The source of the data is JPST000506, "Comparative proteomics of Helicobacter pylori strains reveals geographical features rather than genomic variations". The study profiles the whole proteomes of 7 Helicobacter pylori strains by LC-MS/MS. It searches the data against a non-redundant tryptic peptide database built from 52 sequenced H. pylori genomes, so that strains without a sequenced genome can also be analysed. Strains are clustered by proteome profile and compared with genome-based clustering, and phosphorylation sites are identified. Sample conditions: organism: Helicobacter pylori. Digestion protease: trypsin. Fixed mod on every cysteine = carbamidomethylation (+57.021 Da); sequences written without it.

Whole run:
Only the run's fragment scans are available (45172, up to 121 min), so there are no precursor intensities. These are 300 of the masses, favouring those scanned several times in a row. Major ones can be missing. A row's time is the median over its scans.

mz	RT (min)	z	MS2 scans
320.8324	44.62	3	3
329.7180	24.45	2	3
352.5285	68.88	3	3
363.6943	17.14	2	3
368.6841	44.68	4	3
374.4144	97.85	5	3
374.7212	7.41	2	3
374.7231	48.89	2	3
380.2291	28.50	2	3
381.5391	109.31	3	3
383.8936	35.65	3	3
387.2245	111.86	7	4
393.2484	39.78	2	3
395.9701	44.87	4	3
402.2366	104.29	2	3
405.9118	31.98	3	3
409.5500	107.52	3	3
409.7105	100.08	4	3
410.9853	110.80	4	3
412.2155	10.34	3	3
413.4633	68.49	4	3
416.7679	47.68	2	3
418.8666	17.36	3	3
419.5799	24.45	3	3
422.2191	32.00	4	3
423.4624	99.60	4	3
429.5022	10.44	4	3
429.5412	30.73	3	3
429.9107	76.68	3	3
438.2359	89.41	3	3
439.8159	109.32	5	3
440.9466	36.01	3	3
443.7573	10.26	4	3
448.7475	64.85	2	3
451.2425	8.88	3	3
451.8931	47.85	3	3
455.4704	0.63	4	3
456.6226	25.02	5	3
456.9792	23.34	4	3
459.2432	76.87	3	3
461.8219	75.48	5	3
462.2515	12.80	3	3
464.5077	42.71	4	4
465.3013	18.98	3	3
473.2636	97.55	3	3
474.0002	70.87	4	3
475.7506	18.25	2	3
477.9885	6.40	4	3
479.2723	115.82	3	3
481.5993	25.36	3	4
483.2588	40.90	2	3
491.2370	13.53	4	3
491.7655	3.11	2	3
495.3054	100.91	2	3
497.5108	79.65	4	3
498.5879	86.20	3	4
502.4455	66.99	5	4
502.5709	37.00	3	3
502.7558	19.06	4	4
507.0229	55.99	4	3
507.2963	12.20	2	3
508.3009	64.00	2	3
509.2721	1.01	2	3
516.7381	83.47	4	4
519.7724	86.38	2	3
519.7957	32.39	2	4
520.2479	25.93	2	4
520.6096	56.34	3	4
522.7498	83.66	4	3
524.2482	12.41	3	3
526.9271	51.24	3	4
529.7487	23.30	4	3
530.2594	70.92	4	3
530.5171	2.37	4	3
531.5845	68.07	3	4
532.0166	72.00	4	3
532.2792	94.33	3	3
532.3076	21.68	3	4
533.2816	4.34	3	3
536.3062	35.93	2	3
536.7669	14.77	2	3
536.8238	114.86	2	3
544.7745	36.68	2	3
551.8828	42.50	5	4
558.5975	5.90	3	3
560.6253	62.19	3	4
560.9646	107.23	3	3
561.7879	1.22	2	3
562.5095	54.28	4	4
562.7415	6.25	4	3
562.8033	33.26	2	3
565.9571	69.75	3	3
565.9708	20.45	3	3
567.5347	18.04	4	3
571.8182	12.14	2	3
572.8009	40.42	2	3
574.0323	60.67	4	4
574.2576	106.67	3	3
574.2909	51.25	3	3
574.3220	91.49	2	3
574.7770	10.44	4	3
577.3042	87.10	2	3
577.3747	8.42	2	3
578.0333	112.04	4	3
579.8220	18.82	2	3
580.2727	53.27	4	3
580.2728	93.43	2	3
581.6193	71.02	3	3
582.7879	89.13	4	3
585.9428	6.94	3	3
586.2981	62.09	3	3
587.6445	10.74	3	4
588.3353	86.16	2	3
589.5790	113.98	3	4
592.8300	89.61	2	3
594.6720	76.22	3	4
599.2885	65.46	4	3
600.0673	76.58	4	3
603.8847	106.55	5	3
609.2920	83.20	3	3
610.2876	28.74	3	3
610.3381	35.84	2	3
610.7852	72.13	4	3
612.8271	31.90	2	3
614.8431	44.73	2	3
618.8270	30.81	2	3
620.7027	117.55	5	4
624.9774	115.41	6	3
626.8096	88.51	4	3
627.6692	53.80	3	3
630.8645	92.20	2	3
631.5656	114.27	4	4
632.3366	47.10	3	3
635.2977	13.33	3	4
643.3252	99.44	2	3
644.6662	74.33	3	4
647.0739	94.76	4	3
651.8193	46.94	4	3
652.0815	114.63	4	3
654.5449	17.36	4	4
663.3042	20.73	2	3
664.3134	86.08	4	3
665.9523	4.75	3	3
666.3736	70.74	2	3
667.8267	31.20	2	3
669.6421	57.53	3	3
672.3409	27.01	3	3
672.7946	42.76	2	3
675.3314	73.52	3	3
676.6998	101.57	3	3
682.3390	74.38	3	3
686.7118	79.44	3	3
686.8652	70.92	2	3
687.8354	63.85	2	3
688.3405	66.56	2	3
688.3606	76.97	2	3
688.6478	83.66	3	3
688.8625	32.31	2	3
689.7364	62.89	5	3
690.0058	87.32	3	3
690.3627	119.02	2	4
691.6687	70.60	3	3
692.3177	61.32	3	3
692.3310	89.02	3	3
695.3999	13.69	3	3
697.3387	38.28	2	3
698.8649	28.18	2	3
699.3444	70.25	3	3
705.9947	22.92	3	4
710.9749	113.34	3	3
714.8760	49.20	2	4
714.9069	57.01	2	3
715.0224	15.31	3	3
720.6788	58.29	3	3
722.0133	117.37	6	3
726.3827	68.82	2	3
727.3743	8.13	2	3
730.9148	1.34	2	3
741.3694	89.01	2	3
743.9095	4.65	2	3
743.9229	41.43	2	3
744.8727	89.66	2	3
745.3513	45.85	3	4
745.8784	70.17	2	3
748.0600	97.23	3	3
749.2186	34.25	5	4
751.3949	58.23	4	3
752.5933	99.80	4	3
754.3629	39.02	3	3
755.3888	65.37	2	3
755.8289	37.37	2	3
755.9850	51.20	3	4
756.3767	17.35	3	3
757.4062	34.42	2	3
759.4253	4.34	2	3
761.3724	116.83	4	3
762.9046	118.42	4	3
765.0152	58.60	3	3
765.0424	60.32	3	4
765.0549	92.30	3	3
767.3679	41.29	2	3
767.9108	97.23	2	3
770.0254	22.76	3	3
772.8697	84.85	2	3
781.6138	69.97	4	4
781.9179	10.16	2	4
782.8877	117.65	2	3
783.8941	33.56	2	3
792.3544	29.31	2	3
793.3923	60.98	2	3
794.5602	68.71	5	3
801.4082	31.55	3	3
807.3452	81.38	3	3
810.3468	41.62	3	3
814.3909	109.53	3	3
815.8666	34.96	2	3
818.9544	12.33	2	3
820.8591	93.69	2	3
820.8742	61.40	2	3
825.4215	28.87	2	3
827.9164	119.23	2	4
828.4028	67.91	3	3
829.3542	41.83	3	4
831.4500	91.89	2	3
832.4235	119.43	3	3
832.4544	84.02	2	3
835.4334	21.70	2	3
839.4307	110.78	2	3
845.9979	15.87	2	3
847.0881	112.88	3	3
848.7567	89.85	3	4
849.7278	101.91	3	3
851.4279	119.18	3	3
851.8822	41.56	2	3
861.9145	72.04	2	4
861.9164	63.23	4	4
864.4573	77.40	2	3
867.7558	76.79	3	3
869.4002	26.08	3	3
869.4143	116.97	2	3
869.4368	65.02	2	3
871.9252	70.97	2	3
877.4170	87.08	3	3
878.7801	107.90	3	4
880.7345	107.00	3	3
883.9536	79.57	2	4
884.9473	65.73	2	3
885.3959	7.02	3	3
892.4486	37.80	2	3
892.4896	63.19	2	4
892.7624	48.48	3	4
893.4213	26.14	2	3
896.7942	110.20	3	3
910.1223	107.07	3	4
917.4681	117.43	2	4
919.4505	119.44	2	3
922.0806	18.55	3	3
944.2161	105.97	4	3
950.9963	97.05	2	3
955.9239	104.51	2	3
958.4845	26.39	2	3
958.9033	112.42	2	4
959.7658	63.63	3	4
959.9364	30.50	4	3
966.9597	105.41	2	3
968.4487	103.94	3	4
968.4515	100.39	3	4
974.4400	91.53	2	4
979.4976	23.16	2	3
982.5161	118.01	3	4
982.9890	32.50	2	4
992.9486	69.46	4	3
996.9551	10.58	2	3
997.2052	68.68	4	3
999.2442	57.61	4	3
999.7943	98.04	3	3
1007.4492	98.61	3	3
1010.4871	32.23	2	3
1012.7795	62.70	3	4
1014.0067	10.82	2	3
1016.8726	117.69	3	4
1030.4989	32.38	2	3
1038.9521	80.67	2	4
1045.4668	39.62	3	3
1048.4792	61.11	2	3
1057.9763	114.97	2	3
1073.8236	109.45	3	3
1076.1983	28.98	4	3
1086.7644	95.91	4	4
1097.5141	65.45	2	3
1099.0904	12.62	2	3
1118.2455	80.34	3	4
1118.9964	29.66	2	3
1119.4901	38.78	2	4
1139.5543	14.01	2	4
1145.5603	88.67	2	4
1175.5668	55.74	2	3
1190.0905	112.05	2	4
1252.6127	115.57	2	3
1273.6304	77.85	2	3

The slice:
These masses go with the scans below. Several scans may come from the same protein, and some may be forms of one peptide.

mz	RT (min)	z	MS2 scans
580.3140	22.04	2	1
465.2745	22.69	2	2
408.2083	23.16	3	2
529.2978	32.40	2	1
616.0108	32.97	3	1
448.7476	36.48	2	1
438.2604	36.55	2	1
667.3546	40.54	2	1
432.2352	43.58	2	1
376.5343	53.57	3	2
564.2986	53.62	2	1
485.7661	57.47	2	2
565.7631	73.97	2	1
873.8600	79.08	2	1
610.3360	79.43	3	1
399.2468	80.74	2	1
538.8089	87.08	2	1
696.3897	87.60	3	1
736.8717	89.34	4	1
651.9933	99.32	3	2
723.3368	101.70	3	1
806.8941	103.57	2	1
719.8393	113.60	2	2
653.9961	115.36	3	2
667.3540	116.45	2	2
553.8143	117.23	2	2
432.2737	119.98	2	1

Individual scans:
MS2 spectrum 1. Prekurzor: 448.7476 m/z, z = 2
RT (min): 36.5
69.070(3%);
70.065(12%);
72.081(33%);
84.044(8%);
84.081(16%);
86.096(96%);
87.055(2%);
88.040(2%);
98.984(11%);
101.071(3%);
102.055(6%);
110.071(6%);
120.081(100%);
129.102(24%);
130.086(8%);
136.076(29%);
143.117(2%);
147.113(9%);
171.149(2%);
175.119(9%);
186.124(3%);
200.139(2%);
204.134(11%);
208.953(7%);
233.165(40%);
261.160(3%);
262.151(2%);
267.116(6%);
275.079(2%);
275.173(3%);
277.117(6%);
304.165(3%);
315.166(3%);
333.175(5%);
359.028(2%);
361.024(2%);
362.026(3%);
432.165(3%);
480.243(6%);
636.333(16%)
Sequence: FIGVFEGK (0.98)
Ions assigned:
| m/z | ion |
|---|---|
| 147.113 | y(1) |
| 204.134 | y(2) |
| 333.175 | y(3) |
| 480.243 | y(4) |
| 636.333 | y(6) |
| 261.160 | b(2) |
| 129.102 | y(1)-H2O |
| 130.086 | y(1)-NH3 |
| 186.124 | y(2)-H2O |
| 315.166 | y(3)-H2O |
| 233.165 | a(2) |
| 277.117 | int. FE |
| 304.165 | int. GVF |
| 72.081 | imm(V) |
| 84.044 | imm(E-H2O) |
| 84.081 | imm(K-NH3) |
| 86.096 | imm(L/I) |
| 102.055 | imm(E) |
| 120.081 | imm(F) |

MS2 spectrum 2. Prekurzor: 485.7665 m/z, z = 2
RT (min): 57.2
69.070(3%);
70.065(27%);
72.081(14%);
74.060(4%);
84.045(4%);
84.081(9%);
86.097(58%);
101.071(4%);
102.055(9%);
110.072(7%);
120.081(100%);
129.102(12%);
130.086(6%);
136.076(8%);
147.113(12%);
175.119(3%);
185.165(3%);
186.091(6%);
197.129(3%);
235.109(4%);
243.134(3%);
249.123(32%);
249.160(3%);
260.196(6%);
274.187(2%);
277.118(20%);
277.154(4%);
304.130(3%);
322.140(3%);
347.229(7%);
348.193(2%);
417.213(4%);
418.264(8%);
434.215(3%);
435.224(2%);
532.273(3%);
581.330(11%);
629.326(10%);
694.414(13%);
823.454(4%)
Sequence: FEIYASLK (0.99)
Ions assigned:
| m/z | ion |
|---|---|
| 147.113 | y(1) |
| 260.196 | y(2) |
| 347.229 | y(3) |
| 418.264 | y(4) |
| 581.330 | y(5) |
| 694.414 | y(6) |
| 823.454 | y(7) |
| 277.118 | b(2) |
| 129.102 | y(1)-H2O |
| 130.086 | y(1)-NH3 |
| 249.123 | a(2) |
| 235.109 | int. YA |
| 243.134 | int. EI |
| 249.160 | int. IY-CO |
| 277.154 | int. IY |
| 304.130 | int. YAS-H2O |
| 322.140 | int. YAS |
| 348.193 | int. IYA |
| 435.224 | int. IYAS |
| 84.045 | imm(E-H2O) |
| 84.081 | imm(K-NH3) |
| 86.097 | imm(L/I) |
| 102.055 | imm(E) |
| 120.081 | imm(F) |
| 136.076 | imm(Y) |

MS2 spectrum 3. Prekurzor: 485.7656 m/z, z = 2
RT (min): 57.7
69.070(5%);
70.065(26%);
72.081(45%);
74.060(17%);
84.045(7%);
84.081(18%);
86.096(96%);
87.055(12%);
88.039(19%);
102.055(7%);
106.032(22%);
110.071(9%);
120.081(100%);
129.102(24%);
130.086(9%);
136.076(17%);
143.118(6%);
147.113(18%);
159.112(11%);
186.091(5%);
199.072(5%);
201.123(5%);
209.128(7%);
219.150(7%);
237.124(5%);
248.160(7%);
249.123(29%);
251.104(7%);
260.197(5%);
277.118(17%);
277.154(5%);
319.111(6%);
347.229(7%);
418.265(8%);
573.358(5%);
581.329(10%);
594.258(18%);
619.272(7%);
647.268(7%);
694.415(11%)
Same precursor as scan 2. Shared peaks include that scan's b(2), y(1), y(2), y(3), y(4), y(5) and y(6).
Sequence: FEIYASLK (0.99)
Ions assigned:
| m/z | ion |
|---|---|
| 147.113 | y(1) |
| 260.197 | y(2) |
| 347.229 | y(3) |
| 418.265 | y(4) |
| 581.329 | y(5) |
| 694.415 | y(6) |
| 277.118 | b(2) |
| 129.102 | y(1)-H2O |
| 130.086 | y(1)-NH3 |
| 201.123 | y(4)-NH3²⁺ |
| 249.123 | a(2) |
| 277.154 | int. IY |
| 84.045 | imm(E-H2O) |
| 84.081 | imm(K-NH3) |
| 86.096 | imm(L/I) |
| 102.055 | imm(E) |
| 120.081 | imm(F) |
| 136.076 | imm(Y) |

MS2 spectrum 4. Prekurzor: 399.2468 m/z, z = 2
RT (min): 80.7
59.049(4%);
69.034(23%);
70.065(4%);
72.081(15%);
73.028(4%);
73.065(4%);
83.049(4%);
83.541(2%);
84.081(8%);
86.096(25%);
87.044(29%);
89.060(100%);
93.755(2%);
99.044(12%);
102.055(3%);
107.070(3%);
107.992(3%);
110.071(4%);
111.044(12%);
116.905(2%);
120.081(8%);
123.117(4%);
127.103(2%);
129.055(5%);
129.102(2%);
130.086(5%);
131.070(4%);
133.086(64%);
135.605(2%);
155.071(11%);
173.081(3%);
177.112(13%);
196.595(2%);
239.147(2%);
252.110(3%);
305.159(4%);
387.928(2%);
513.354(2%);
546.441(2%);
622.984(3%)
Sequence: no confident match

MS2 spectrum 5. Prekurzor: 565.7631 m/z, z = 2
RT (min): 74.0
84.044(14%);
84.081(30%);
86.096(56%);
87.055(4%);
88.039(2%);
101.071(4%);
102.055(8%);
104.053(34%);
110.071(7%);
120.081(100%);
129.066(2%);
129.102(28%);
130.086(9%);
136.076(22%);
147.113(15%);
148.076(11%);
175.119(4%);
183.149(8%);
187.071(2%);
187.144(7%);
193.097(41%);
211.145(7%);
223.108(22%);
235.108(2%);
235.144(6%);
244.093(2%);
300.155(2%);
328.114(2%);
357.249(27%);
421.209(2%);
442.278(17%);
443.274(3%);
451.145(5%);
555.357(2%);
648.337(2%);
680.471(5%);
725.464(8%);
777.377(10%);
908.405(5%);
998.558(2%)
Sequence: KYEINEMFG (0.98)
Ions assigned:
| m/z | ion |
|---|---|
| 223.108 | y(2) |
| 421.209 | b(3) |
| 648.337 | b(5) |
| 777.377 | b(6) |
| 908.405 | b(7) |
| 244.093 | int. NE |
| 84.044 | imm(E-H2O) |
| 84.081 | imm(K-NH3) |
| 86.096 | imm(L/I) |
| 87.055 | imm(N) |
| 102.055 | imm(E) |
| 104.053 | imm(M) |
| 120.081 | imm(F) |
| 136.076 | imm(Y) |

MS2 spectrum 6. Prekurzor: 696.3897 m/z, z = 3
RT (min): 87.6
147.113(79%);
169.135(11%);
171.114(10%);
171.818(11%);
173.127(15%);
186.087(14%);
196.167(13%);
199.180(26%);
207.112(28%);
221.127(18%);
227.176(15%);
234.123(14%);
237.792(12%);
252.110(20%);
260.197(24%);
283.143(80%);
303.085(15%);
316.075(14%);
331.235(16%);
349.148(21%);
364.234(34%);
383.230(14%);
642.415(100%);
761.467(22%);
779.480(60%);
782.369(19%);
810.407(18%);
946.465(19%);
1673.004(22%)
Sequence: ILHNAFNTFLHHPTIALK (0.90)
Ions assigned:
| m/z | ion |
|---|---|
| 147.113 | y(1) |
| 260.197 | y(2) |
| 331.235 | y(3) |
| 642.415 | y(6) |
| 779.480 | y(7) |
| 227.176 | b(2) |
| 364.234 | b(3) |
| 761.467 | y(7)-H2O |
| 199.180 | a(2) |
| 186.087 | int. NA |
| 252.110 | int. HN |
| 383.230 | int. PTIA |

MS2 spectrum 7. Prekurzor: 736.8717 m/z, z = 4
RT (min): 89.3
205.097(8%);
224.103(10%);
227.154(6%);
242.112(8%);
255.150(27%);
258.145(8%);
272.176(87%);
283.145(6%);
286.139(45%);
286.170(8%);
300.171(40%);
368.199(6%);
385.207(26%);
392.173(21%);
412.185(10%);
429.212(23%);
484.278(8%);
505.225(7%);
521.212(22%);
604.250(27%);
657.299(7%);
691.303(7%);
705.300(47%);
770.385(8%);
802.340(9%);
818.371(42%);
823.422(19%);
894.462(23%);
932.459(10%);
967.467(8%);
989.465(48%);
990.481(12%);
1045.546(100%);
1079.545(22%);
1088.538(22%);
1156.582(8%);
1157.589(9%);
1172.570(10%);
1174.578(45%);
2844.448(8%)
Sequence: none found

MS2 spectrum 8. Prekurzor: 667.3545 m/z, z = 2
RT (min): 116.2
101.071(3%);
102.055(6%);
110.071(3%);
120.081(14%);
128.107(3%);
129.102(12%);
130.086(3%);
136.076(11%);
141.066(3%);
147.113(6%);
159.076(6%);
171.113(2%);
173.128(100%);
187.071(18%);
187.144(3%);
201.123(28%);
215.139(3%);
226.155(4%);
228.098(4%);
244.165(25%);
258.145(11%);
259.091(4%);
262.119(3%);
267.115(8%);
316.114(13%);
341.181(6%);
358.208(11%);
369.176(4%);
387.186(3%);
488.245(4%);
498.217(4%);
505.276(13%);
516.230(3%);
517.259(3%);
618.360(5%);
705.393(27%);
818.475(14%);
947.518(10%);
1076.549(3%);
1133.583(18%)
Sequence: SLGEEISIFNPK (0.98)
Ions assigned:
| m/z | ion |
|---|---|
| 147.113 | y(1) |
| 244.165 | y(2) |
| 358.208 | y(3) |
| 505.276 | y(4) |
| 618.360 | y(5) |
| 705.393 | y(6) |
| 818.475 | y(7) |
| 947.518 | y(8) |
| 1133.583 | y(10) |
| 201.123 | b(2) |
| 258.145 | b(3) |
| 387.186 | b(4) |
| 516.230 | b(5) |
| 129.102 | y(1)-H2O |
| 130.086 | y(1)-NH3 |
| 226.155 | y(2)-H2O |
| 341.181 | y(3)-NH3 |
| 488.245 | y(4)-NH3 |
| 369.176 | b(4)-H2O |
| 498.217 | b(5)-H2O |
| 173.128 | a(2) |
| 159.076 | int. GE-CO |
| 171.113 | int. LG |
| 187.071 | int. GE |
| 259.091 | int. EE |
| 262.119 | int. FN |
| 316.114 | int. GEE |
| 102.055 | imm(E) |
| 120.081 | imm(F) |

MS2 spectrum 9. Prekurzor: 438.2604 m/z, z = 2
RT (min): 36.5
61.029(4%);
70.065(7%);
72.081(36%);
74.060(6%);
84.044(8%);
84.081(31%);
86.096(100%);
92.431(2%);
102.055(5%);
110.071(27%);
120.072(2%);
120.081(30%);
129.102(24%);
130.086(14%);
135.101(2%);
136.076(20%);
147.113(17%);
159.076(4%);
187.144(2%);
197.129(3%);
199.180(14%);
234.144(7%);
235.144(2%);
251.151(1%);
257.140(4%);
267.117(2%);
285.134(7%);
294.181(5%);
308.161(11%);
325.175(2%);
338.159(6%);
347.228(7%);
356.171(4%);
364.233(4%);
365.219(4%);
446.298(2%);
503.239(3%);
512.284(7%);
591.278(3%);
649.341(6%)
Sequence: LLHFAFK (0.98)
Ions assigned:
| m/z | ion |
|---|---|
| 147.113 | y(1) |
| 294.181 | y(2) |
| 365.219 | y(3) |
| 512.284 | y(4) |
| 649.341 | y(5) |
| 325.175 | y(5)²⁺ |
| 364.233 | b(3) |
| 129.102 | y(1)-H2O |
| 130.086 | y(1)-NH3 |
| 199.180 | a(2) |
| 251.151 | int. LH |
| 257.140 | int. HF-CO |
| 285.134 | int. HF |
| 356.171 | int. HFA |
| 503.239 | int. HFAF |
| 84.081 | imm(K-NH3) |
| 86.096 | imm(L/I) |
| 110.071 | imm(H) |
| 120.081 | imm(F) |

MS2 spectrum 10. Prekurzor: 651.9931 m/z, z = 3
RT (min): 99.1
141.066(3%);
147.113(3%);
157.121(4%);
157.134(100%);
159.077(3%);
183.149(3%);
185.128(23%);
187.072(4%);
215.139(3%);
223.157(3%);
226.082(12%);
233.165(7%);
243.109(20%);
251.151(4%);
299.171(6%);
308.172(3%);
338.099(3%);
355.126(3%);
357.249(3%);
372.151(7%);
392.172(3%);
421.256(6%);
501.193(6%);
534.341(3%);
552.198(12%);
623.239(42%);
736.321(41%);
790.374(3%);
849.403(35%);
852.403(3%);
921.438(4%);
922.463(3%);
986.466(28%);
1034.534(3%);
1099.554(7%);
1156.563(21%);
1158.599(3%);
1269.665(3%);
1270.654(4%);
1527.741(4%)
Sequence: AINQEELGLHLIACCGR (0.99)
Ions assigned:
| m/z | ion |
|---|---|
| 392.172 | y(3) |
| 552.198 | y(4) |
| 623.239 | y(5) |
| 736.321 | y(6) |
| 849.403 | y(7) |
| 986.466 | y(8) |
| 1099.554 | y(9) |
| 1156.563 | y(10) |
| 1269.665 | y(11) |
| 1527.741 | y(13) |
| 185.128 | b(2) |
| 299.171 | b(3) |
| 157.134 | a(2) |
| 223.157 | int. LH-CO |
| 243.109 | int. NQ |
| 251.151 | int. LH |
| 308.172 | int. GLH |
| 372.151 | int. NQE |
| 421.256 | int. LGLH |
| 501.193 | int. NQEE |

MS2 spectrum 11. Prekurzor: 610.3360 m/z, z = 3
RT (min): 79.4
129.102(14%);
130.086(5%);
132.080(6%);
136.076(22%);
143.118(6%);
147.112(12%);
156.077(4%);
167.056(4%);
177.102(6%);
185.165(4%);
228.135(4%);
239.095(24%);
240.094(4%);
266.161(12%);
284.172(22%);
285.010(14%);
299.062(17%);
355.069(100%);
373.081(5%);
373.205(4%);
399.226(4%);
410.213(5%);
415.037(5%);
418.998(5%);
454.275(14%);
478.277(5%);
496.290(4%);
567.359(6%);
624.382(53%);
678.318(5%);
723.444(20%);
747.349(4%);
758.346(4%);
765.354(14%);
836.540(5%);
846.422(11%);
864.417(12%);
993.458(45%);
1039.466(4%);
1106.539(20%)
Sequence: (-17.03)-QTTINHSVELVGIGLHK (0.99)
Ions assigned:
| m/z | ion |
|---|---|
| 147.112 | y(1) |
| 284.172 | y(2) |
| 454.275 | y(4) |
| 567.359 | y(5) |
| 624.382 | y(6) |
| 723.444 | y(7) |
| 836.540 | y(8) |
| 678.318 | b(6) |
| 765.354 | b(7) |
| 864.417 | b(8) |
| 993.458 | b(9) |
| 1106.539 | b(10) |
| 129.102 | y(1)-H2O |
| 130.086 | y(1)-NH3 |
| 266.161 | y(2)-H2O |
| 747.349 | b(7)-H2O |
| 846.422 | b(8)-H2O |
| 228.135 | int. IN |
| 399.226 | int. ELVG |

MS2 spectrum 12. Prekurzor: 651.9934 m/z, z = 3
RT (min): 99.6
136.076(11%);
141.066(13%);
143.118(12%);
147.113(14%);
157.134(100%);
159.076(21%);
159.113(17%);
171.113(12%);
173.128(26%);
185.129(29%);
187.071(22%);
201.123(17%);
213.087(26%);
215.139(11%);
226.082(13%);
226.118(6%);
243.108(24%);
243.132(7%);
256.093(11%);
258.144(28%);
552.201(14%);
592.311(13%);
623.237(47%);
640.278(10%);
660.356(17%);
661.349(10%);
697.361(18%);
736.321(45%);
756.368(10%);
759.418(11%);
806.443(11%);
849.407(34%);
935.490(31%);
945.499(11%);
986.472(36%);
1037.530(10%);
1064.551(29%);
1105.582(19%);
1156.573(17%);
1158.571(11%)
The same precursor as scan 10. Shared peaks include that scan's b(2), y(4), y(5), y(6), y(7), y(8) and y(10).
Sequence: AINQEELGLHLIACCGR (0.90)
Ions assigned:
| m/z | ion |
|---|---|
| 552.201 | y(4) |
| 623.237 | y(5) |
| 736.321 | y(6) |
| 849.407 | y(7) |
| 986.472 | y(8) |
| 1156.573 | y(10) |
| 185.129 | b(2) |
| 157.134 | a(2) |
| 143.118 | int. LG-CO |
| 171.113 | int. LG |
| 215.139 | int. EL-CO |
| 243.108 | int. NQ |
| 243.132 | int. EL |

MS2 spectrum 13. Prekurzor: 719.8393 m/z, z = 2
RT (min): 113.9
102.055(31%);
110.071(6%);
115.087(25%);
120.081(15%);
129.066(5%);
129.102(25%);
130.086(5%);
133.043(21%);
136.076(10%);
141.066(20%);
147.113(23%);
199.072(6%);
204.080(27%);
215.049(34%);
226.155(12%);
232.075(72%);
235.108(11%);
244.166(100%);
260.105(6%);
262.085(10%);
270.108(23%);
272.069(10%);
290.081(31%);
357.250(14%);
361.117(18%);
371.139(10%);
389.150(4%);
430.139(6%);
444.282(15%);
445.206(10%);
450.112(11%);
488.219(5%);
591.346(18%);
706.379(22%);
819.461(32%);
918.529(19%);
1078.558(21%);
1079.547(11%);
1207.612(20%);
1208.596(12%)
Sequence: ACECVIDFSLPK (0.99)
Ions assigned:
| m/z | ion |
|---|---|
| 147.113 | y(1) |
| 244.166 | y(2) |
| 357.250 | y(3) |
| 444.282 | y(4) |
| 591.346 | y(5) |
| 706.379 | y(6) |
| 819.461 | y(7) |
| 918.529 | y(8) |
| 1078.558 | y(9) |
| 1207.612 | y(10) |
| 232.075 | b(2) |
| 361.117 | b(3) |
| 129.102 | y(1)-H2O |
| 130.086 | y(1)-NH3 |
| 226.155 | y(2)-H2O |
| 204.080 | a(2) |
| 235.108 | int. FS |
| 260.105 | int. CV |
| 262.085 | int. CE-CO |
| 272.069 | int. CE-H2O |
| 290.081 | int. CE |
| 371.139 | int. ECV-H2O |
| 389.150 | int. ECV |
| 450.112 | int. CEC |
| 488.219 | int. CVID |
| 102.055 | imm(E) |
| 120.081 | imm(F) |
| 133.043 | imm(C(cam)) |

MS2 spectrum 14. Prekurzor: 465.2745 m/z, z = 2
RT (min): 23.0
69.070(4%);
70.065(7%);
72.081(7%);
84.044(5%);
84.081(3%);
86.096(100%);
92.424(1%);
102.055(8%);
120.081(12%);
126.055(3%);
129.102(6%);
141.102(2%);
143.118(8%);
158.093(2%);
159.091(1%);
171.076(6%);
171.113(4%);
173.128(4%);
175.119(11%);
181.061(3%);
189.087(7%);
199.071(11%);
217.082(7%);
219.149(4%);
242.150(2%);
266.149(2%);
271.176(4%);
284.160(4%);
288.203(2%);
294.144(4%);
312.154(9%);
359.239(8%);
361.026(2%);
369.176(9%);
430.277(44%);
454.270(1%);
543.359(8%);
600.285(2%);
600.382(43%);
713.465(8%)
Sequence: ESIGIAALR (0.99)
Ions assigned:
| m/z | ion |
|---|---|
| 175.119 | y(1) |
| 288.203 | y(2) |
| 359.239 | y(3) |
| 430.277 | y(4) |
| 543.359 | y(5) |
| 600.382 | y(6) |
| 713.465 | y(7) |
| 217.082 | b(2) |
| 158.093 | y(1)-NH3 |
| 271.176 | y(2)-NH3 |
| 199.071 | b(2)-H2O |
| 312.154 | b(3)-H2O |
| 369.176 | b(4)-H2O |
| 102.055 | a(1) |
| 189.087 | a(2) |
| 143.118 | int. IG-CO |
| 171.113 | int. IG |
| 242.150 | int. GIA |
| 84.044 | imm(E-H2O) |
| 86.096 | imm(L/I) |

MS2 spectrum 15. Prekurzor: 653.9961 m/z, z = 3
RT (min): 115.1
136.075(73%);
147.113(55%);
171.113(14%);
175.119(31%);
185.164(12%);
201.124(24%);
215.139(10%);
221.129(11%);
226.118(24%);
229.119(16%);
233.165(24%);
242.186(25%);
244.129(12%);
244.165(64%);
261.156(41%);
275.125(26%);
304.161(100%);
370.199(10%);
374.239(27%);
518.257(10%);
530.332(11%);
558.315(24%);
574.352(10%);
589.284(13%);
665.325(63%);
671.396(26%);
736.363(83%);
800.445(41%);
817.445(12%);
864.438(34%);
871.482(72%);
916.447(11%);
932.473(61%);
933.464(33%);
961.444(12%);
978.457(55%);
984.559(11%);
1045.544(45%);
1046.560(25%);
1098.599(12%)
Sequence: GGSLNNCIVLDENSILNK (0.90)
Ions assigned:
| m/z | ion |
|---|---|
| 147.113 | y(1) |
| 261.156 | y(2) |
| 374.239 | y(3) |
| 244.165 | y(4)²⁺ |
| 574.352 | y(5) |
| 817.445 | y(7) |
| 932.473 | y(8) |
| 1045.544 | y(9) |
| 244.129 | y(2)-NH3 |
Likely interfering peptide: HHLIGLEAINQAFVDER, 3+, precursor 654.68. Ions: y(1) 175.119, b(2) 275.125, y(2) 304.161, y(4) 518.257, b(5) 558.315, y(5) 665.325, b(6) 671.396, y(6) 736.363, b(7) 800.445, b(8) 871.482, y(8) 978.457, b(9) 984.559, b(10) 1098.599

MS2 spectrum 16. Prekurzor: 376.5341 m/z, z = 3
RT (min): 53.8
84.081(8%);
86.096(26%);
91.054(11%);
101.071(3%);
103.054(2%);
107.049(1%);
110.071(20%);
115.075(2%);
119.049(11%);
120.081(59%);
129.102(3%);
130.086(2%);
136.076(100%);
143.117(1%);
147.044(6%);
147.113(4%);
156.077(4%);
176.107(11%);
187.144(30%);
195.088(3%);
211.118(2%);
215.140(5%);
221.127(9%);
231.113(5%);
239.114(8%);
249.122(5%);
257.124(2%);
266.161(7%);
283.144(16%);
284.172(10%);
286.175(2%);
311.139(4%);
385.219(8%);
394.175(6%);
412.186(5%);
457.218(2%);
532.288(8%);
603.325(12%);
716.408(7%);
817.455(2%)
Sequence: YFTLAFTHK (0.99)
Ions assigned:
| m/z | ion |
|---|---|
| 147.113 | y(1) |
| 284.172 | y(2) |
| 385.219 | y(3) |
| 532.288 | y(4) |
| 603.325 | y(5) |
| 716.408 | y(6) |
| 817.455 | y(7) |
| 311.139 | b(2) |
| 412.186 | b(3) |
| 129.102 | y(1)-H2O |
| 130.086 | y(1)-NH3 |
| 266.161 | y(2)-H2O |
| 394.175 | b(3)-H2O |
| 283.144 | a(2) |
| 187.144 | int. TL-CO |
| 211.118 | int. TH-CO |
| 215.140 | int. TL |
| 221.127 | int. FT-CO |
| 231.113 | int. FT-H2O |
| 239.114 | int. TH |
| 249.122 | int. FT |
| 286.175 | int. TLA |
| 457.218 | int. AFTH |
| 84.081 | imm(K-NH3) |
| 86.096 | imm(L/I) |
| 110.071 | imm(H) |
| 120.081 | imm(F) |
| 136.076 | imm(Y) |

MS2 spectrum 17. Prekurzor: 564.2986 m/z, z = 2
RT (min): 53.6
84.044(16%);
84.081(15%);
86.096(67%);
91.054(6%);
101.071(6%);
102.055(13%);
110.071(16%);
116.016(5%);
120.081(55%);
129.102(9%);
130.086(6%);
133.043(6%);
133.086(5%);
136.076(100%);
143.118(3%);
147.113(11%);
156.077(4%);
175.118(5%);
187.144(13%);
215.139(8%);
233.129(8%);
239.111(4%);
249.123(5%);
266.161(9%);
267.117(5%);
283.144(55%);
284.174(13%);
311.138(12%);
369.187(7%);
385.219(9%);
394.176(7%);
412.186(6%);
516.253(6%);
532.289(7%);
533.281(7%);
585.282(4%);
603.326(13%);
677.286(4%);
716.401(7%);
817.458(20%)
Same neutral mass as scan 16, in a different charge state and at about the same time. The peaks in common include that scan's b(3), y(1), y(2), y(3), y(4), y(5), y(6) and y(7).
Sequence: YFTLAFTHK (0.99)
Ions assigned:
| m/z | ion |
|---|---|
| 147.113 | y(1) |
| 284.174 | y(2) |
| 385.219 | y(3) |
| 532.289 | y(4) |
| 603.326 | y(5) |
| 716.401 | y(6) |
| 817.458 | y(7) |
| 311.138 | b(2) |
| 412.186 | b(3) |
| 129.102 | y(1)-H2O |
| 130.086 | y(1)-NH3 |
| 266.161 | y(2)-H2O |
| 394.176 | b(3)-H2O |
| 283.144 | a(2) |
| 187.144 | int. TL-CO |
| 215.139 | int. TL |
| 249.123 | int. FT |
| 84.081 | imm(K-NH3) |
| 86.096 | imm(L/I) |
| 110.071 | imm(H) |
| 120.081 | imm(F) |
| 136.076 | imm(Y) |

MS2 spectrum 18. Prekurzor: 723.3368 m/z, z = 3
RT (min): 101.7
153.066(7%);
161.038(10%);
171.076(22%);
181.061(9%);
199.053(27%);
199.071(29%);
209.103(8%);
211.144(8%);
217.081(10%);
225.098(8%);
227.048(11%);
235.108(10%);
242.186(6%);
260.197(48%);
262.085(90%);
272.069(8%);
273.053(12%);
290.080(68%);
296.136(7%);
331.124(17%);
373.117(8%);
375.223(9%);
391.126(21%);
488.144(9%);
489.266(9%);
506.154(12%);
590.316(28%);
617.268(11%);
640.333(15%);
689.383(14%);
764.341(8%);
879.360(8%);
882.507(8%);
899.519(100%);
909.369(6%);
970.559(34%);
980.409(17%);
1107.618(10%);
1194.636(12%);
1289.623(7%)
Sequence: CETDFSSFSHAPLVTNDLK (0.99)
Ions assigned:
| m/z | ion |
|---|---|
| 260.197 | y(2) |
| 375.223 | y(3) |
| 489.266 | y(4) |
| 590.316 | y(5) |
| 689.383 | y(6) |
| 899.519 | y(8) |
| 970.559 | y(9) |
| 1107.618 | y(10) |
| 1194.636 | y(11) |
| 290.080 | b(2) |
| 391.126 | b(3) |
| 506.154 | b(4) |
| 242.186 | y(2)-H2O |
| 272.069 | b(2)-H2O |
| 373.117 | b(3)-H2O |
| 488.144 | b(4)-H2O |
| 262.085 | a(2) |
| 199.071 | int. TD-H2O |
| 209.103 | int. HA |
| 211.144 | int. PL |
| 217.081 | int. TD |
| 225.098 | int. SH |
| 235.108 | int. FS |
| 296.136 | int. SHA |
| 331.124 | int. TND |
| 640.333 | int. PLVTND |

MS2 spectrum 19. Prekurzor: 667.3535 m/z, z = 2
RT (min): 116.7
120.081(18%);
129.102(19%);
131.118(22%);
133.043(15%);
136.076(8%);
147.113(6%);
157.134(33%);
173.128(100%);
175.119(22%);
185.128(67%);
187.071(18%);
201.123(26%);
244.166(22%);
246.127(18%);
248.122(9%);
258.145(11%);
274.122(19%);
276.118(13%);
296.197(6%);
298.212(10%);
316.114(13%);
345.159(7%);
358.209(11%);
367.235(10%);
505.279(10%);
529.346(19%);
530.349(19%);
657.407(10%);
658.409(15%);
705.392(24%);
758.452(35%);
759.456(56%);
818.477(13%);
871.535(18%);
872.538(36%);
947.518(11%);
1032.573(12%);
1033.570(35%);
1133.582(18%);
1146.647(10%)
The same precursor as scan 8. Shared peaks include scan 8's y(1), y(2), y(3), y(4), y(6), y(7), y(8) and y(10).
Sequence: SLGEEISIFNPK (0.98)
Ions assigned:
| m/z | ion |
|---|---|
| 147.113 | y(1) |
| 244.166 | y(2) |
| 358.209 | y(3) |
| 505.279 | y(4) |
| 705.392 | y(6) |
| 818.477 | y(7) |
| 947.518 | y(8) |
| 1133.582 | y(10) |
| 201.123 | b(2) |
| 258.145 | b(3) |
| 129.102 | y(1)-H2O |
| 173.128 | a(2) |
| 316.114 | int. GEE |
| 120.081 | imm(F) |

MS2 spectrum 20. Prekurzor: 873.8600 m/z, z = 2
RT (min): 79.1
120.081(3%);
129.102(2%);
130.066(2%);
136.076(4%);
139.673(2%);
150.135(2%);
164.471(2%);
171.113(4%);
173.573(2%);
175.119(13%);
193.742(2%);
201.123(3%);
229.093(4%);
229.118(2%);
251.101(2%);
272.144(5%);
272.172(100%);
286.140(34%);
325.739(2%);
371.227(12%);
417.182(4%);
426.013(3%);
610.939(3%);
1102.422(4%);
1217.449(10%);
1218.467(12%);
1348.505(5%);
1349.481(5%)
Sequence: LGDLMDYCYNDDPR (0.99)
Ions assigned:
| m/z | ion |
|---|---|
| 175.119 | y(1) |
| 272.172 | y(2) |
| 1102.422 | y(8) |
| 1217.449 | y(9) |
| 171.113 | b(2) |
| 286.140 | b(3) |
| 201.123 | int. DL-CO |
| 229.118 | int. DL |
| 417.182 | int. GDLM |
| 136.076 | imm(Y) |

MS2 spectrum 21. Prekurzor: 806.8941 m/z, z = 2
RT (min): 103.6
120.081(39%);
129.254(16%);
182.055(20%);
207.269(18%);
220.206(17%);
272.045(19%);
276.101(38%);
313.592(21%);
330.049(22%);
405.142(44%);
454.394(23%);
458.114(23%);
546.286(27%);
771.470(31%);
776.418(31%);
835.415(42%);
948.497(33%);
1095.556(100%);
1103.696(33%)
Sequence: M(+15.99)QEIFLCSISNVR (0.90)
Ions assigned:
| m/z | ion |
|---|---|
| 835.415 | y(7) |
| 948.497 | y(8) |
| 1095.556 | y(9) |
| 276.101 | b(2) |
| 405.142 | b(3) |
| 120.081 | imm(F) |

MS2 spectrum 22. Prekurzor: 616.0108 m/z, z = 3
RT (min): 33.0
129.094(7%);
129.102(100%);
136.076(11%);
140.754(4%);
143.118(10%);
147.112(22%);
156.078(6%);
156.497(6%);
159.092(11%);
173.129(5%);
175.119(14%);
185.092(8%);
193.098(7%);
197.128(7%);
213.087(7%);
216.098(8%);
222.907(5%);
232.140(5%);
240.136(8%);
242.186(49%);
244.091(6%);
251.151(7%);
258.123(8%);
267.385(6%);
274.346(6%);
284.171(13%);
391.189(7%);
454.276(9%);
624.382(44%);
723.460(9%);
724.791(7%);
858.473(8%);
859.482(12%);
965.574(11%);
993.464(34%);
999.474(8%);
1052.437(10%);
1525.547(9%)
Against scan 11, this peptide measures about 17.02 Da heavier. Recurring here: scan 11's y(1), y(2), y(4) and y(6).
Sequence: QTTINHSVELVGIGLHK (0.90)
Ions assigned:
| m/z | ion |
|---|---|
| 147.112 | y(1) |
| 284.171 | y(2) |
| 454.276 | y(4) |
| 624.382 | y(6) |
| 965.574 | y(9) |
| 859.482 | y(16)²⁺ |
| 129.102 | y(1)-H2O |
| 213.087 | b(2)-NH3 |
| 993.464 | b(9)-NH3 |

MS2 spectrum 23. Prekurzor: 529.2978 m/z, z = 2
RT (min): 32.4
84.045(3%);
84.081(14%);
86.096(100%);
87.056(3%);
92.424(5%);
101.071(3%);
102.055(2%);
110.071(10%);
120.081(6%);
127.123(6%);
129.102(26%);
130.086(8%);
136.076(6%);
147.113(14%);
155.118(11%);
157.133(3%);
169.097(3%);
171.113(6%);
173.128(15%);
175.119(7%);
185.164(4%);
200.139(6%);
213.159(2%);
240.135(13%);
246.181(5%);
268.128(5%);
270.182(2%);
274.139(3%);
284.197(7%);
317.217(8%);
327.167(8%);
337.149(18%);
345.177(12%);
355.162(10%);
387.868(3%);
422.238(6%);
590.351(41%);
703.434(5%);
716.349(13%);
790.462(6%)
Sequence: (-17.03)-QGVSISSVAVK (0.99)
Ions assigned:
| m/z | ion |
|---|---|
| 147.113 | y(1) |
| 246.181 | y(2) |
| 317.217 | y(3) |
| 590.351 | y(6) |
| 703.434 | y(7) |
| 790.462 | y(8) |
| 268.128 | b(3) |
| 355.162 | b(4) |
| 129.102 | y(1)-H2O |
| 130.086 | y(1)-NH3 |
| 337.149 | b(4)-H2O |
| 84.045 | a(1) |
| 240.135 | a(3) |
| 327.167 | a(4) |
| 171.113 | int. VA |
| 270.182 | int. VAV |
| 274.139 | int. SSV |
| 345.177 | int. SSVA |
| 84.081 | imm(K-NH3) |
| 86.096 | imm(L/I) |
| 101.071 | imm(Q) |

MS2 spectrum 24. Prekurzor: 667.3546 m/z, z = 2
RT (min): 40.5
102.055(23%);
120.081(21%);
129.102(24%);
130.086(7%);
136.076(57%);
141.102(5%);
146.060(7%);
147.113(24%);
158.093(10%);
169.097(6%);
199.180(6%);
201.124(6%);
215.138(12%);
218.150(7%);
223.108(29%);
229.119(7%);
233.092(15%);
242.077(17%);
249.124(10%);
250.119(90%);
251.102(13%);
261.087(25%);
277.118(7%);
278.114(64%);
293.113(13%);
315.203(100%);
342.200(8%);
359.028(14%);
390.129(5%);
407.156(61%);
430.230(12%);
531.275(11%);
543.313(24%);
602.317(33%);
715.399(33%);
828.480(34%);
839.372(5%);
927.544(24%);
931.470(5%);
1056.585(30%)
Sequence: NYEVLIATDPAK (0.99)
Ions assigned:
| m/z | ion |
|---|---|
| 147.113 | y(1) |
| 218.150 | y(2) |
| 315.203 | y(3) |
| 430.230 | y(4) |
| 531.275 | y(5) |
| 602.317 | y(6) |
| 715.399 | y(7) |
| 828.480 | y(8) |
| 927.544 | y(9) |
| 1056.585 | y(10) |
| 278.114 | b(2) |
| 407.156 | b(3) |
| 129.102 | y(1)-H2O |
| 130.086 | y(1)-NH3 |
| 201.124 | y(2)-NH3 |
| 261.087 | b(2)-NH3 |
| 390.129 | b(3)-NH3 |
| 250.119 | a(2) |
| 141.102 | int. PA-CO |
| 169.097 | int. PA |
| 229.119 | int. EV |
| 293.113 | int. YE |
| 342.200 | int. EVL |
| 102.055 | imm(E) |
| 136.076 | imm(Y) |

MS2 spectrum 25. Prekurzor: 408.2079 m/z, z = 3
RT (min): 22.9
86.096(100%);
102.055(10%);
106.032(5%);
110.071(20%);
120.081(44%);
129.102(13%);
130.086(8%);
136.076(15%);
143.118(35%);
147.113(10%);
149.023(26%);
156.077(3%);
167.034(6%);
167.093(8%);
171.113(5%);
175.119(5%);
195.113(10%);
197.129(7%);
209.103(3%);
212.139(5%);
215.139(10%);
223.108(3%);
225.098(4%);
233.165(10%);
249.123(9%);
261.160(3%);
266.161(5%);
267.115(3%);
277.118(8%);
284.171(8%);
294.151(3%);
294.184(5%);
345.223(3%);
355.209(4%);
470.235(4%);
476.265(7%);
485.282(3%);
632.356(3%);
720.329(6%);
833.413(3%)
Sequence: LFEISYDAHK (0.99)
Ions assigned:
| m/z | ion |
|---|---|
| 147.113 | y(1) |
| 284.171 | y(2) |
| 355.209 | y(3) |
| 470.235 | y(4) |
| 720.329 | y(6) |
| 833.413 | y(7) |
| 261.160 | b(2) |
| 129.102 | y(1)-H2O |
| 130.086 | y(1)-NH3 |
| 266.161 | y(2)-H2O |
| 233.165 | a(2) |
| 209.103 | int. AH |
| 249.123 | int. FE-CO |
| 277.118 | int. FE |
| 86.096 | imm(L/I) |
| 102.055 | imm(E) |
| 110.071 | imm(H) |
| 120.081 | imm(F) |
| 136.076 | imm(Y) |

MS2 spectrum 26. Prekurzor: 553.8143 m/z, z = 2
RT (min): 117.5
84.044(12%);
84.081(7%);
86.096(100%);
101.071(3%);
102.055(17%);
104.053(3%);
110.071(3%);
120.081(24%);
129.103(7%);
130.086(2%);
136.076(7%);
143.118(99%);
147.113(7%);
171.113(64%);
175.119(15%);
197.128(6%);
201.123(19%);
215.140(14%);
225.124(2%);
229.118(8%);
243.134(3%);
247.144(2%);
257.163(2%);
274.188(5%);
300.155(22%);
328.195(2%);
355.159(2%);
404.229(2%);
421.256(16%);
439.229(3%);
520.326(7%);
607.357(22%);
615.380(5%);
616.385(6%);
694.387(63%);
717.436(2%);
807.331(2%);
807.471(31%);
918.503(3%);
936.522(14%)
Sequence: GLELSSVFVR (0.99)
Ions assigned:
| m/z | ion |
|---|---|
| 175.119 | y(1) |
| 274.188 | y(2) |
| 421.256 | y(3) |
| 520.326 | y(4) |
| 607.357 | y(5) |
| 694.387 | y(6) |
| 807.471 | y(7) |
| 936.522 | y(8) |
| 171.113 | b(2) |
| 300.155 | b(3) |
| 257.163 | y(2)-NH3 |
| 404.229 | y(3)-NH3 |
| 918.503 | y(8)-H2O |
| 143.118 | a(2) |
| 201.123 | int. LS |
| 215.140 | int. LE-CO |
| 225.124 | int. LE-H2O |
| 243.134 | int. LE |
| 247.144 | int. VF |
| 84.044 | imm(E-H2O) |
| 86.096 | imm(L/I) |
| 102.055 | imm(E) |
| 120.081 | imm(F) |

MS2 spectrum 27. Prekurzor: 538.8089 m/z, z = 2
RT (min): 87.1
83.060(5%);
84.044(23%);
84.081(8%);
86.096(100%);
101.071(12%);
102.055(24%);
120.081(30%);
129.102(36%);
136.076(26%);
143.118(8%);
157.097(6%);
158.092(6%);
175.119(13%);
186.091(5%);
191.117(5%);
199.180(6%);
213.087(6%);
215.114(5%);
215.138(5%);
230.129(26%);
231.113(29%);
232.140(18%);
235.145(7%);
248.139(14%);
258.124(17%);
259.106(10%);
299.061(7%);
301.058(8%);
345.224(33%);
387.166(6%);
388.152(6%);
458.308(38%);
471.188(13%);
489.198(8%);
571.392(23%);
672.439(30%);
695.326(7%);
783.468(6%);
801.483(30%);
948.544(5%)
Sequence: QFETLILGR (0.99)
Ions assigned:
| m/z | ion |
|---|---|
| 175.119 | y(1) |
| 232.140 | y(2) |
| 345.224 | y(3) |
| 458.308 | y(4) |
| 571.392 | y(5) |
| 672.439 | y(6) |
| 801.483 | y(7) |
| 948.544 | y(8) |
| 158.092 | y(1)-NH3 |
| 215.114 | y(2)-NH3 |
| 783.468 | y(7)-H2O |
| 258.124 | b(2)-H2O |
| 259.106 | b(2)-NH3 |
| 387.166 | b(3)-H2O |
| 388.152 | b(3)-NH3 |
| 489.198 | b(4)-NH3 |
| 101.071 | a(1) |
| 248.139 | a(2) |
| 215.138 | int. TL |
| 84.044 | imm(E-H2O) |
| 86.096 | imm(L/I) |
| 102.055 | imm(E) |
| 120.081 | imm(F) |

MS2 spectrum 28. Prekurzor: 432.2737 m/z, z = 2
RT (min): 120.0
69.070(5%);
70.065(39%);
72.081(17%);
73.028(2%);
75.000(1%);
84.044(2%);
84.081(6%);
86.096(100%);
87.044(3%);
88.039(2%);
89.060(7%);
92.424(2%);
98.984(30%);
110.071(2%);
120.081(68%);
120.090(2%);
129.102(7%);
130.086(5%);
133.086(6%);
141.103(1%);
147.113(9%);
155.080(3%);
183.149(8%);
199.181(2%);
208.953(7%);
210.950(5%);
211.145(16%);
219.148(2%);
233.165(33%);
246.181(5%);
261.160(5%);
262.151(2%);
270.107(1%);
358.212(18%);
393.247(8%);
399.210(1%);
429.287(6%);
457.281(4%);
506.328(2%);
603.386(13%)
Sequence: IFPLFVK (0.98)
Ions assigned:
| m/z | ion |
|---|---|
| 147.113 | y(1) |
| 246.181 | y(2) |
| 393.247 | y(3) |
| 506.328 | y(4) |
| 603.386 | y(5) |
| 261.160 | b(2) |
| 358.212 | b(3) |
| 129.102 | y(1)-H2O |
| 130.086 | y(1)-NH3 |
| 233.165 | a(2) |
| 183.149 | int. PL-CO |
| 211.145 | int. PL |
| 457.281 | int. PLFV |
| 70.065 | imm(P) |
| 72.081 | imm(V) |
| 84.081 | imm(K-NH3) |
| 86.096 | imm(L/I) |
| 120.081 | imm(F) |

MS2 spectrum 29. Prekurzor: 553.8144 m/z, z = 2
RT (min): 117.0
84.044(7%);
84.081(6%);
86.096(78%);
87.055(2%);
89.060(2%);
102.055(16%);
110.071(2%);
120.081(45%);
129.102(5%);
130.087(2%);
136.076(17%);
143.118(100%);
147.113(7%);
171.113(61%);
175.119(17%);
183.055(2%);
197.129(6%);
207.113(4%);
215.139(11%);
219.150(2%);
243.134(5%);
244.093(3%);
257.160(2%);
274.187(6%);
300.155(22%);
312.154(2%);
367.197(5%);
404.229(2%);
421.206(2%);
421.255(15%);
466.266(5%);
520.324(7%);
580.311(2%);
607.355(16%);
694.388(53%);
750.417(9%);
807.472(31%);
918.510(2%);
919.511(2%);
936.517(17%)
The same precursor as scan 26. Recurring here: scan 26's y(1), y(2), y(3), y(4), y(5), y(6), y(7) and y(8).
Sequence: GLELSSVFVR (0.99)
Ions assigned:
| m/z | ion |
|---|---|
| 175.119 | y(1) |
| 274.187 | y(2) |
| 421.255 | y(3) |
| 520.324 | y(4) |
| 607.355 | y(5) |
| 694.388 | y(6) |
| 807.472 | y(7) |
| 936.517 | y(8) |
| 171.113 | b(2) |
| 300.155 | b(3) |
| 257.160 | y(2)-NH3 |
| 404.229 | y(3)-NH3 |
| 918.510 | y(8)-H2O |
| 143.118 | a(2) |
| 215.139 | int. LE-CO |
| 243.134 | int. LE |
| 421.206 | int. SSVF |
| 84.044 | imm(E-H2O) |
| 86.096 | imm(L/I) |
| 102.055 | imm(E) |
| 120.081 | imm(F) |
| 919.511 | y(8)-H2O isotope |

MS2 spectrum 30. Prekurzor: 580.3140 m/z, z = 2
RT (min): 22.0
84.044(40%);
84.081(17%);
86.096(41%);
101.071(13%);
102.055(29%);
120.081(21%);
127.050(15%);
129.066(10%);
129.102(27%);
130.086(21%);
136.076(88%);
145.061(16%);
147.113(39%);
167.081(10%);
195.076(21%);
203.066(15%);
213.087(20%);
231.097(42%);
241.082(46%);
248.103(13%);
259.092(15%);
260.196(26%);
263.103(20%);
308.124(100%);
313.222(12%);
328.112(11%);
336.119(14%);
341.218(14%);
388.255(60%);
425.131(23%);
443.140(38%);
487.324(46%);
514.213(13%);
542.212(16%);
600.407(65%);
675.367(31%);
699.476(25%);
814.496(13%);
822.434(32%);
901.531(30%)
Sequence: EESDVLVGAIK (0.99)
Ions assigned:
| m/z | ion |
|---|---|
| 147.113 | y(1) |
| 260.196 | y(2) |
| 388.255 | y(4) |
| 487.324 | y(5) |
| 600.407 | y(6) |
| 699.476 | y(7) |
| 814.496 | y(8) |
| 901.531 | y(9) |
| 259.092 | b(2) |
| 129.102 | y(1)-H2O |
| 130.086 | y(1)-NH3 |
| 313.222 | y(3)-H2O |
| 241.082 | b(2)-H2O |
| 328.112 | b(3)-H2O |
| 443.140 | b(4)-H2O |
| 542.212 | b(5)-H2O |
| 102.055 | a(1) |
| 231.097 | a(2) |
| 101.071 | int. GA-CO |
| 129.066 | int. GA |
| 203.066 | int. SD |
| 341.218 | int. LVGA |
| 84.044 | imm(E-H2O) |
| 84.081 | imm(K-NH3) |
| 86.096 | imm(L/I) |

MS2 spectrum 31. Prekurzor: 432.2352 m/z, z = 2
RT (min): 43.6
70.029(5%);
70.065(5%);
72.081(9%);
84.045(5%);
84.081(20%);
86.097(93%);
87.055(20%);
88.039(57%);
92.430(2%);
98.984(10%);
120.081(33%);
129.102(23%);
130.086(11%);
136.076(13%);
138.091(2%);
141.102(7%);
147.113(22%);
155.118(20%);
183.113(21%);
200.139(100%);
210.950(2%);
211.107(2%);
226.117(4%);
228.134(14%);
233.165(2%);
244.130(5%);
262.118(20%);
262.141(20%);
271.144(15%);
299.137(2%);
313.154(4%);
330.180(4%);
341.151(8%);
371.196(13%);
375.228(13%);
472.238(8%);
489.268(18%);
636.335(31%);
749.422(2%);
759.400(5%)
Sequence: NLFNLDK (0.99)
Ions assigned:
| m/z | ion |
|---|---|
| 147.113 | y(1) |
| 262.141 | y(2) |
| 375.228 | y(3) |
| 489.268 | y(4) |
| 636.335 | y(5) |
| 749.422 | y(6) |
| 228.134 | b(2) |
| 129.102 | y(1)-H2O |
| 130.086 | y(1)-NH3 |
| 244.130 | y(2)-H2O |
| 472.238 | y(4)-NH3 |
| 211.107 | b(2)-NH3 |
| 87.055 | a(1) |
| 200.139 | a(2) |
| 262.118 | int. FN |
| 84.081 | imm(K-NH3) |
| 86.097 | imm(L/I) |
| 88.039 | imm(D) |
| 120.081 | imm(F) |

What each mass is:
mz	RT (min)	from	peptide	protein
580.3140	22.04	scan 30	EESDVLVGAIK	hemA
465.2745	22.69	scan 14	ESIGIAALR	dapB
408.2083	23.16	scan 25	LFEISYDAHK	lpxB
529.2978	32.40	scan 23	(-17.03)-QGVSISSVAVK	hemA
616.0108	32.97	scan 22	QTTINHSVELVGIGLHK	lpxC
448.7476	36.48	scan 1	FIGVFEGK	lpxB
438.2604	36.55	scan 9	LLHFAFK	hemA
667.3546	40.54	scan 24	NYEVLIATDPAK	a variant or close relative of lpxC
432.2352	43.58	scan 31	NLFNLDK	hemA
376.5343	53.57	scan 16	YFTLAFTHK	hemA
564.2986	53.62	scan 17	YFTLAFTHK	hemA
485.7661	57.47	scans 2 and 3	FEIYASLK	hemA
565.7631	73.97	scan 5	KYEINEMFG	dapB
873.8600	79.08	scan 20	LGDLMDYCYNDDPR	Class II aldolase/adducin N-terminal domain-containing protein (A0A2A6SIR8)
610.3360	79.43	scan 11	(-17.03)-QTTINHSVELVGIGLHK	lpxC
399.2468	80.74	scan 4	no label	-
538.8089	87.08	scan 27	QFETLILGR	hemA
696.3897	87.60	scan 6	ILHNAFNTFLHHPTIALK	hemA
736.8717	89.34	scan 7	no label	-
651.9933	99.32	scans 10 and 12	AINQEELGLHLIACCGR	bioB
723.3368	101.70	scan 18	CETDFSSFSHAPLVTNDLK	dapB
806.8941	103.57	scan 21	M(+15.99)QEIFLCSISNVR	bioB
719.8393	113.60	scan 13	ACECVIDFSLPK	dapB
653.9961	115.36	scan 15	GGSLNNCIVLDENSILNK	lpxC
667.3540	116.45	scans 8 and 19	SLGEEISIFNPK	Class II aldolase/adducin N-terminal domain-containing protein (A0A2A6SIR8)
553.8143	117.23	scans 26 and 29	GLELSSVFVR	a variant or close relative of dapB
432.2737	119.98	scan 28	IFPLFVK	a variant or close relative of lpxB

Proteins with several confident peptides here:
- Scans 1, 25 and 28: 3 peptides of Lipid-A-disaccharide synthase (lpxB, O25537) or of its close relatives.
- Scans 2, 3, 6, 9, 16, 17, 23, 27, 30 and 31: 8 peptides of Glutamyl-tRNA reductase (hemA, A0A7K1NYX9). These scans cover residues 10-18, 62-69, 153-159, 173-183, 219-227, 390-407 and 413-430 of its 449 residues.
- Scans 5, 13, 14, 18, 26 and 29: 5 peptides of 4-hydroxy-tetrahydrodipicolinate reductase (dapB, P94844) or of its close relatives.
- Scans 8, 19 and 20: 2 peptides of Class II aldolase/adducin N-terminal domain-containing protein (B0X69_03295, A0A2A6SIR8). These scans cover residues 127-138 and 196-209 of its 212 residues.
- Scans 10, 12 and 21: 2 peptides of Biotin synthase (bioB, O25956). These scans cover residues 1-13 and 83-99 of its 282 residues.
- Scans 11, 15, 22 and 24: 3 peptides of UDP-3-O-acyl-N-acetylglucosamine deacetylase (lpxC, O25692) or of its close relatives.